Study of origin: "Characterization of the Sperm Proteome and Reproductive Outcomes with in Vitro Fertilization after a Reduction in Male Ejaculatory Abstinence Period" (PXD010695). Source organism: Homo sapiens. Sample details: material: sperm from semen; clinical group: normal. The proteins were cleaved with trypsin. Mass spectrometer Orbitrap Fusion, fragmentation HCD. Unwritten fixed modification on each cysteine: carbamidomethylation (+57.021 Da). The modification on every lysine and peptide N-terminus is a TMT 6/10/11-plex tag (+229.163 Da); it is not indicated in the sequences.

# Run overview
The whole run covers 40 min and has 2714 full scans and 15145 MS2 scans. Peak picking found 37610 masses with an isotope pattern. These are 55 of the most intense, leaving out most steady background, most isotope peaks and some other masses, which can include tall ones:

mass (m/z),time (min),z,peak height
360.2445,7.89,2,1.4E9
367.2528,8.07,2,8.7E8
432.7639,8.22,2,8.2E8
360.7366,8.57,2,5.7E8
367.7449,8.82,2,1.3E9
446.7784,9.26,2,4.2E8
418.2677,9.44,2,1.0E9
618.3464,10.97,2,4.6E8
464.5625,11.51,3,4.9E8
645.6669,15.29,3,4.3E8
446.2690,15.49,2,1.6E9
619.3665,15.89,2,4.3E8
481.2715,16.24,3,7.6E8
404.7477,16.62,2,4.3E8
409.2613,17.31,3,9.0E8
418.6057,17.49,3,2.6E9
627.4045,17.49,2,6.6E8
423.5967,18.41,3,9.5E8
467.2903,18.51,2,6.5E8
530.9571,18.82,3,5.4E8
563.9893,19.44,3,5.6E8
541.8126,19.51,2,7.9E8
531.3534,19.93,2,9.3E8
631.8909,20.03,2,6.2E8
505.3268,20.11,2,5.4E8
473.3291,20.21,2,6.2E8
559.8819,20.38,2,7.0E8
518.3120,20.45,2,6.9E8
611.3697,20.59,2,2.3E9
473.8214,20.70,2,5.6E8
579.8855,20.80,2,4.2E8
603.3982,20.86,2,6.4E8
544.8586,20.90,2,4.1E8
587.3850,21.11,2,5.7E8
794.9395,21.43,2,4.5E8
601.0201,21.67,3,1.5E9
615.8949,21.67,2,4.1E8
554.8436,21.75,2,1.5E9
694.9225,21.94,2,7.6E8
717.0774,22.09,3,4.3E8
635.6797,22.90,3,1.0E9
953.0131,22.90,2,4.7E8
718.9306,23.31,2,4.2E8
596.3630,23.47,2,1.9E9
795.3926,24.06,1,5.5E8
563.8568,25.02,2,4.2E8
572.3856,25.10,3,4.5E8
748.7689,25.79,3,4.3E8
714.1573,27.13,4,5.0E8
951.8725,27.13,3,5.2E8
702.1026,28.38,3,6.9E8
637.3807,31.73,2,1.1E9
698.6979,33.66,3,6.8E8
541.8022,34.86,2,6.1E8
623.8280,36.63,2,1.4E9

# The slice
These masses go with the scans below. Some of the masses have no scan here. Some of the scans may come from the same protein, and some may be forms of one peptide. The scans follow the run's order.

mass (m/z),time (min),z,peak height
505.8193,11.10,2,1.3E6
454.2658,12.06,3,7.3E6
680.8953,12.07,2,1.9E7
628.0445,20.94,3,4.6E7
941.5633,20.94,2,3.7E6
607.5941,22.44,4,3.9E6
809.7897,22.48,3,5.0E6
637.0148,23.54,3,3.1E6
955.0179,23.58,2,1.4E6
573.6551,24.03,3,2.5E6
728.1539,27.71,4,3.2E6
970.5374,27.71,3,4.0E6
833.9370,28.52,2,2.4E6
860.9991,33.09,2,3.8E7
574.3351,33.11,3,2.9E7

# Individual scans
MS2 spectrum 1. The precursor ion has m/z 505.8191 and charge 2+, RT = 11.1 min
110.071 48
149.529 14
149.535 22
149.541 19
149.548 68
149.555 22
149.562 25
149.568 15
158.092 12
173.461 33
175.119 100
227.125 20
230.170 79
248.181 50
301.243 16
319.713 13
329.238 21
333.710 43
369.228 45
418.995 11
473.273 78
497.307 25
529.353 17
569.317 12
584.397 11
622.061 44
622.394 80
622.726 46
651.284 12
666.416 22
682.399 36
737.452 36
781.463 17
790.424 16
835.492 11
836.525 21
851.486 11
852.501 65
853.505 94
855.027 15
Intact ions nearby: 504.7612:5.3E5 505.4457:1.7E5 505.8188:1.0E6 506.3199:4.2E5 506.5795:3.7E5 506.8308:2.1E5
Putative IDs:
* VISHAVR - very high, 99%
Protein: Probable E3 ubiquitin-protein ligase HECTD4 (HECTD4, Q9Y4D8)
Assigned peaks: 110.07 -> imm H, 158.09 -> y1-17, 175.12 -> y1, 230.17 -> whole tag, 301.24 -> a1, 329.24 -> b1, 333.71 -> b4^2, 369.23 -> b5^2, 497.31 -> precursor-17^2, 529.35 -> b3, 569.32 -> y5, 666.42 -> b4, 682.40 -> y6, 737.45 -> b5, 836.53 -> b6

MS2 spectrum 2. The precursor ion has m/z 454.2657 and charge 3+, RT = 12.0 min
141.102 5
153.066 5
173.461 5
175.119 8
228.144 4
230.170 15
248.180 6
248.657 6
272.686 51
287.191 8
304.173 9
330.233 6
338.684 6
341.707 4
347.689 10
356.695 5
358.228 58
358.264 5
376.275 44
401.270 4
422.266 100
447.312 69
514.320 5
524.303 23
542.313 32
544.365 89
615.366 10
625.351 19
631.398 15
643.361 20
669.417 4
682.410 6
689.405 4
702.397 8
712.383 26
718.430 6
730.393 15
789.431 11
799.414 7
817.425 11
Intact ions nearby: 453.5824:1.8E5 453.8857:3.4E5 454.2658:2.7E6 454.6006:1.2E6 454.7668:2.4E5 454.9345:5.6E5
Putative IDs:
* GAPSTSSPAK - very high, 99%
Protein: Leucine-rich repeat-containing protein 37A2 (LRRC37A2, A6NM11) (or a close relative)
Assigned peaks: 230.17 -> whole tag, 272.69 -> y3^2, 287.19 -> b1, 330.23 -> a2, 358.23 -> b2, 358.26 -> y1-18, 376.28 -> y1, 447.31 -> y2, 514.32 -> a4, 524.30 -> b4-18, 542.31 -> b4, 544.37 -> y3, 615.37 -> a5, 625.35 -> b5-18, 631.40 -> y4, 643.36 -> b5, 702.40 -> a6, 712.38 -> b6-18, 718.43 -> y5, 730.39 -> b6, 789.43 -> a7, 799.41 -> b7-18, 817.43 -> b7

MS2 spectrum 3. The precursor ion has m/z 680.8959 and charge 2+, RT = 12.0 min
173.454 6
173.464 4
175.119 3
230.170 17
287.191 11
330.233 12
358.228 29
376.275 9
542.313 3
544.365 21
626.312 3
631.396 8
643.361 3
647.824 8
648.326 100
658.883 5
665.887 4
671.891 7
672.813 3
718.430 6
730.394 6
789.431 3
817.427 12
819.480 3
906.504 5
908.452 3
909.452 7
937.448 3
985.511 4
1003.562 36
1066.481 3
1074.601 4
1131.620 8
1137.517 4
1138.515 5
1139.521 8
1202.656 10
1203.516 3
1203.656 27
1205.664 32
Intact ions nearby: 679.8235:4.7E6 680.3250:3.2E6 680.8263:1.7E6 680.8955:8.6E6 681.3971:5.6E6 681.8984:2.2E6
Same neutral mass as scan 2, in a different charge state and at about the same time. Recurring here: scan 2's b4, b5, b6, b7, y1, y3, y4 and y5.
Putative IDs:
* GAPSTSSPAK - very high, 99%
Protein: Leucine-rich repeat-containing protein 37A2 (LRRC37A2, A6NM11) (or a close relative)
Assigned peaks: 230.17 -> whole tag, 287.19 -> b1, 330.23 -> a2, 358.23 -> b2, 376.28 -> y1, 542.31 -> b4, 544.37 -> y3, 631.40 -> y4, 643.36 -> b5, 671.89 -> precursor-18^2, 718.43 -> y5, 730.39 -> b6, 789.43 -> a7, 817.43 -> b7, 819.48 -> y6, 906.50 -> y7, 985.51 -> b9, 1003.56 -> y8, 1074.60 -> y9

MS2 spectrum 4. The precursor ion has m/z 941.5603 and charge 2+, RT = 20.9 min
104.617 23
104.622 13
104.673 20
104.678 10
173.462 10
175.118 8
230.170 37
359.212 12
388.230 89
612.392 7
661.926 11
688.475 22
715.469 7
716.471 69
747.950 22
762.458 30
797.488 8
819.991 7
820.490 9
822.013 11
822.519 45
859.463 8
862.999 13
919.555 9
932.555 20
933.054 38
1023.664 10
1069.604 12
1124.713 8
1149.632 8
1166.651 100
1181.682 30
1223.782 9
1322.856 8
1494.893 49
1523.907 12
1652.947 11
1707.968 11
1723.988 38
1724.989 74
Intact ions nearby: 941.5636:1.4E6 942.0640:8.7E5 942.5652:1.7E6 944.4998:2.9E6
Putative IDs:
* EKPPITVVGDVGGR - very high, 99%
Protein: Phosphoribosyl pyrophosphate synthase-associated protein 1 (PRPSAP1, Q14558) (or a close relative)
Assigned peaks: 175.12 -> y1, 230.17 -> whole tag, 359.21 -> b1, 388.23 -> y4, 612.39 -> b7^2, 661.93 -> b8^2, 688.48 -> a2, 716.47 -> b2, 747.95 -> b10^2, 762.46 -> y13^2, 797.49 -> b11^2, 859.46 -> y9, 932.56 -> precursor-18^2, 933.05 -> precursor-17^2, 1023.66 -> b5, 1069.60 -> y11, 1124.71 -> b6, 1149.63 -> y12-17, 1166.65 -> y12, 1223.78 -> b7, 1322.86 -> b8, 1494.89 -> b10, 1523.91 -> y13

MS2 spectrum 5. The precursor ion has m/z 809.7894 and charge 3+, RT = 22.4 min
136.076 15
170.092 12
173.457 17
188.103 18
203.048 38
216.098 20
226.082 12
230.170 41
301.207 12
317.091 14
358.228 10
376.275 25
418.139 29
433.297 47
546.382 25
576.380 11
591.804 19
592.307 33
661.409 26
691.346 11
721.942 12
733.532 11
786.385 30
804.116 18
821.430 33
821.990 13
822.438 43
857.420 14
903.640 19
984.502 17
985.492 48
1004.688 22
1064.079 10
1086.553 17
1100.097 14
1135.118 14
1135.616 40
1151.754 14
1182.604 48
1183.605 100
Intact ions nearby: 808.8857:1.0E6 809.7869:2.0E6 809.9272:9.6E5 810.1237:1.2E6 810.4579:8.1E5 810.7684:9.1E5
Putative IDs:
* AGPESDAQYQFTGIKK - very high, 99%
Protein: ATP synthase F(0) complex subunit k, mitochondrial (ATP5MK, Q96IX5)
Assigned peaks: 136.08 -> imm Y, 230.17 -> whole tag, 301.21 -> b1, 358.23 -> b2, 376.28 -> y1, 576.38 -> y6^2, 721.94 -> y8^2, 733.53 -> y2, 786.39 -> b6, 804.12 -> precursor-17^3, 857.42 -> b7, 903.64 -> y4, 1004.69 -> y5, 1064.08 -> y15^2, 1151.75 -> y6

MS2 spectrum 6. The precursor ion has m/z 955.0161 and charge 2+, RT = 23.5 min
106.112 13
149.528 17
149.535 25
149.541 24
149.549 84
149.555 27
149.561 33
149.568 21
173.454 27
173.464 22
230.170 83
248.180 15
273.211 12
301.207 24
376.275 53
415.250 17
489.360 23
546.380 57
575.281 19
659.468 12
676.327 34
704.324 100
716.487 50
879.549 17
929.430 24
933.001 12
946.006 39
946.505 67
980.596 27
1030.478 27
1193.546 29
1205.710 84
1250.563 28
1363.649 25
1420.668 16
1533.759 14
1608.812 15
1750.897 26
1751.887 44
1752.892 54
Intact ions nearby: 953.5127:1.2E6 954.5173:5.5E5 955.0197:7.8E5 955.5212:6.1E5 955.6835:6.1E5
Putative IDs:
* ANCEPQTYGIGLK - very high, 99%
Protein: Electron transfer flavoprotein-ubiquinone oxidoreductase, mitochondrial (ETFDH, Q16134)
Assigned peaks: 230.17 -> whole tag, 273.21 -> a1, 301.21 -> b1, 376.28 -> y1, 415.25 -> b2, 489.36 -> y2, 546.38 -> y3, 575.28 -> b3, 659.47 -> y4, 676.33 -> a4, 704.32 -> b4, 716.49 -> y5, 879.55 -> y6, 929.43 -> b6, 946.01 -> precursor-18^2, 946.51 -> precursor-17^2, 980.60 -> y7, 1030.48 -> b7, 1193.55 -> b8, 1205.71 -> y9, 1250.56 -> b9, 1363.65 -> b10, 1420.67 -> b11, 1533.76 -> b12, 1608.81 -> y12

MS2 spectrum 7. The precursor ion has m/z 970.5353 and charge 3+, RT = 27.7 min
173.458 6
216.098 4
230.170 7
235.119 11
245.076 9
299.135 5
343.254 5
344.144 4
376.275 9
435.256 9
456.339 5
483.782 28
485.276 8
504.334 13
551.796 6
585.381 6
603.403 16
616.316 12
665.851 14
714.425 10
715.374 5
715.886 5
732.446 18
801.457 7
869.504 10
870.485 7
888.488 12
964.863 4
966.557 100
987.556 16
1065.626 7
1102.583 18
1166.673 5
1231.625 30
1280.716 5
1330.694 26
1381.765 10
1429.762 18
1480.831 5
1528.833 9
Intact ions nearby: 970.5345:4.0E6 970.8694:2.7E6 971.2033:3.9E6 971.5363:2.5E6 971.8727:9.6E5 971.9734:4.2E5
Putative IDs:
* LIEESSVDEVVVTNTVPHEVQK - very high, 99%
Protein: Phosphoribosyl pyrophosphate synthase-associated protein 1 (PRPSAP1, Q14558)
Assigned peaks: 216.10 -> TN internal, 230.17 -> whole tag, 235.12 -> PH internal, 245.08 -> DE internal, 343.25 -> b1, 344.14 -> VDE internal, 376.28 -> y1, 435.26 -> y5^2, 456.34 -> b2, 483.78 -> y6^2, 504.33 -> y2, 585.38 -> b3, 603.40 -> y3, 714.43 -> b4, 732.45 -> y4, 801.46 -> b5, 869.50 -> y5, 870.49 -> b6-18, 888.49 -> b6, 964.86 -> precursor-17^3, 966.56 -> y6, 987.56 -> b7, 1065.63 -> y7, 1102.58 -> b8, 1166.67 -> y8, 1231.63 -> b9, 1280.72 -> y9, 1330.69 -> b10, 1381.77 -> y10, 1429.76 -> b11, 1480.83 -> y11, 1528.83 -> b12

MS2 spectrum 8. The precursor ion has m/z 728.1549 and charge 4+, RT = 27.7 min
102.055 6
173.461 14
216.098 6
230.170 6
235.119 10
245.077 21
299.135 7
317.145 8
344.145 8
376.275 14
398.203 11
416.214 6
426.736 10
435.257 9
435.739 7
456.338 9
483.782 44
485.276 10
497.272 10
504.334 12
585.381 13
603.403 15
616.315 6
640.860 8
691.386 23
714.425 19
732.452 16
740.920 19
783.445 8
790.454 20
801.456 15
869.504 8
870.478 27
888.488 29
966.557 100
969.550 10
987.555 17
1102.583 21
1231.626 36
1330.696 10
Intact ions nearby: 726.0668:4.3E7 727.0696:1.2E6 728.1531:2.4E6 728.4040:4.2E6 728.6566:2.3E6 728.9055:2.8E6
The same neutral mass as scan 7, in a different charge state and at about the same time. The peaks in common include scan 7's y1, y2, y3, y4, y5, y5^2, y6 and y6^2.
Putative IDs:
* LIEESSVDEVVVTNTVPHEVQK - very high, 99%
Protein: Phosphoribosyl pyrophosphate synthase-associated protein 1 (PRPSAP1, Q14558)
Assigned peaks: 102.06 -> imm E, 216.10 -> TN internal, 230.17 -> whole tag, 235.12 -> PH internal, 245.08 -> DE internal, 299.14 -> TNT-18 internal, 317.15 -> TNT internal, 344.15 -> VDE internal, 376.28 -> y1, 416.21 -> VTNT internal, 435.26 -> y5^2, 456.34 -> b2, 483.78 -> y6^2, 504.33 -> y2, 585.38 -> b3, 603.40 -> y3, 640.86 -> y9^2, 691.39 -> y10^2, 714.43 -> b4, 732.45 -> y4, 740.92 -> y11^2, 783.45 -> b5-18, 790.45 -> y12^2, 801.46 -> b5, 869.50 -> y5, 870.48 -> b6-18, 888.49 -> b6, 966.56 -> y6, 969.55 -> b7-18, 987.56 -> b7, 1102.58 -> b8, 1231.63 -> b9, 1330.70 -> b10

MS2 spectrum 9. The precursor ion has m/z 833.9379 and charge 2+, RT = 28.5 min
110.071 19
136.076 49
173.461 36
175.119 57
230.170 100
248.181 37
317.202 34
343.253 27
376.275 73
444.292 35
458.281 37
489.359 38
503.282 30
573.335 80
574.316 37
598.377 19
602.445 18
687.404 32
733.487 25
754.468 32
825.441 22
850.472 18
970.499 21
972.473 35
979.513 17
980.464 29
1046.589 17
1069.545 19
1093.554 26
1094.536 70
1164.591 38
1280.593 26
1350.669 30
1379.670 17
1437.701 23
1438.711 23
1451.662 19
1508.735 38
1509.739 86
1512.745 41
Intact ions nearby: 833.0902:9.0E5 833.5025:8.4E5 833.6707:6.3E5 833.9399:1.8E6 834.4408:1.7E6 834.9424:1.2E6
Putative IDs:
* SWALYEDEGVIR - very high, 99%
Protein: NCK-interacting protein with SH3 domain (NCKIPSD, Q9NZQ3)
Assigned peaks: 136.08 -> imm Y, 175.12 -> y1, 230.17 -> whole tag, 317.20 -> b1, 444.29 -> y4, 503.28 -> b2, 573.34 -> y5, 574.32 -> b3, 687.40 -> b4, 850.47 -> b5, 979.51 -> b6, 980.46 -> y8, 1093.55 -> y9, 1094.54 -> b7, 1164.59 -> y10, 1280.59 -> b9, 1350.67 -> y11, 1379.67 -> b10

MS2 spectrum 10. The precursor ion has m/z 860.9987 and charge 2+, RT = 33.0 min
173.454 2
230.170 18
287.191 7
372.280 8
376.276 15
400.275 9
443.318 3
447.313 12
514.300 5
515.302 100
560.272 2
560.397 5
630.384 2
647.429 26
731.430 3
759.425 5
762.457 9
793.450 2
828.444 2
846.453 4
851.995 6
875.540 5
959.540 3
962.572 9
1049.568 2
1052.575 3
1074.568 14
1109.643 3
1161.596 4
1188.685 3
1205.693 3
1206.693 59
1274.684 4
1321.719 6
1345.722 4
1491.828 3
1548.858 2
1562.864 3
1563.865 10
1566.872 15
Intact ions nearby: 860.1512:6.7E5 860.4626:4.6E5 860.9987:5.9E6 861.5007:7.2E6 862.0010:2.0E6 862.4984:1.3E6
Putative IDs:
* GIDPFSLDSLAK - very high, 99%
Protein: T-complex protein 1 subunit zeta-2 (CCT6B, Q92526)
Assigned peaks: 230.17 -> whole tag, 287.19 -> b1, 372.28 -> a2, 376.28 -> y1, 400.28 -> b2, 447.31 -> y2, 515.30 -> b3, 560.27 -> PFSLD internal, 560.40 -> y3, 647.43 -> y4, 731.43 -> a5, 759.43 -> b5, 762.46 -> y5, 828.44 -> b6-18, 846.45 -> b6, 852.00 -> precursor-18^2, 875.54 -> y6, 959.54 -> b7, 962.57 -> y7, 1074.57 -> b8, 1109.64 -> y8, 1161.60 -> b9, 1188.69 -> y9-18, 1206.69 -> y9, 1274.68 -> b10, 1321.72 -> y10, 1345.72 -> b11

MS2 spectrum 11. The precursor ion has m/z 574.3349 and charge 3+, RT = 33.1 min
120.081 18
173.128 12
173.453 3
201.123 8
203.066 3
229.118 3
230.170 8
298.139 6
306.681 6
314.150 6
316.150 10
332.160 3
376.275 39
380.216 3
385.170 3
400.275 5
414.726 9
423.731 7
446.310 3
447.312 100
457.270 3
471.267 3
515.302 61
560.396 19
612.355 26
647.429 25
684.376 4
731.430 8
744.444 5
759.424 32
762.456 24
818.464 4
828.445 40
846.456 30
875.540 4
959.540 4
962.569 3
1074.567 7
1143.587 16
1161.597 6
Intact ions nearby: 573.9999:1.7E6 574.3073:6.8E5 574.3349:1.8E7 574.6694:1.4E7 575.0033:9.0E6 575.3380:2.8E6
The same neutral mass as scan 10, at another charge and at about the same time. Recurring here: that scan's b9, y1, y2, y3, y4, y5, y6 and y7.
Putative IDs:
* GIDPFSLDSLAK - very high, 99%
Protein: T-complex protein 1 subunit zeta-2 (CCT6B, Q92526)
Assigned peaks: 120.08 -> imm F, 173.13 -> SL-28 internal, 201.12 -> SL internal, 203.07 -> DS internal, 229.12 -> ID internal, 230.17 -> whole tag, 298.14 -> SLD-18 internal, 314.15 -> PFS-18 internal, 316.15 -> SLD internal, 332.16 -> PFS internal, 376.28 -> y1, 400.28 -> b2, 447.31 -> y2, 515.30 -> b3, 560.40 -> y3, 612.36 -> b4, 647.43 -> y4, 731.43 -> a5, 744.44 -> y5-18, 759.42 -> b5, 762.46 -> y5, 818.46 -> a6, 828.45 -> b6-18, 846.46 -> b6, 875.54 -> y6, 959.54 -> b7, 962.57 -> y7, 1074.57 -> b8, 1143.59 -> b9-18, 1161.60 -> b9

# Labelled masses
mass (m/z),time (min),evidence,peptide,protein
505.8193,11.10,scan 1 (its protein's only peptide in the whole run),VISHAVR,HECTD4 (rests on one peptide)
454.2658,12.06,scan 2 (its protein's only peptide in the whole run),GAPSTSSPAK,LRRC37A2 (or a close relative) (rests on one peptide)
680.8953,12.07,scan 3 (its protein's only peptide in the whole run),GAPSTSSPAK,LRRC37A2 (or a close relative) (rests on one peptide)
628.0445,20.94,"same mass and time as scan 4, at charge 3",EKPPITVVGDVGGR,PRPSAP1 (or a close relative)
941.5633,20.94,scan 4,EKPPITVVGDVGGR,PRPSAP1 (or a close relative)
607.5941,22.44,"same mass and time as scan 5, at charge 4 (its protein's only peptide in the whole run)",AGPESDAQYQFTGIKK,ATP5MK (rests on one peptide)
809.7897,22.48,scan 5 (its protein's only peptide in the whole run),AGPESDAQYQFTGIKK,ATP5MK (rests on one peptide)
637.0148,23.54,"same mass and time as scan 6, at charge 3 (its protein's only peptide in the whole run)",ANCEPQTYGIGLK,ETFDH (rests on one peptide)
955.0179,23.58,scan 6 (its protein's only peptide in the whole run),ANCEPQTYGIGLK,ETFDH (rests on one peptide)
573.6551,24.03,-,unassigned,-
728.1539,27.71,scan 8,LIEESSVDEVVVTNTVPHEVQK,PRPSAP1
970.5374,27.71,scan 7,LIEESSVDEVVVTNTVPHEVQK,PRPSAP1
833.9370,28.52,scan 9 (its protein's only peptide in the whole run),SWALYEDEGVIR,NCKIPSD (rests on one peptide)
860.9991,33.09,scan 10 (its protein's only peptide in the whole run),GIDPFSLDSLAK,CCT6B (rests on one peptide)
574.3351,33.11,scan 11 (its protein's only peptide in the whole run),GIDPFSLDSLAK,CCT6B (rests on one peptide)

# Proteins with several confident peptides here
- Scans 4, 7 and 8: 2 peptides of Phosphoribosyl pyrophosphate synthase-associated protein 1 (PRPSAP1, Q14558). These scans cover residues 237-250 and 296-317 of its 356 residues. 1 of the peptides could also come from a close relative.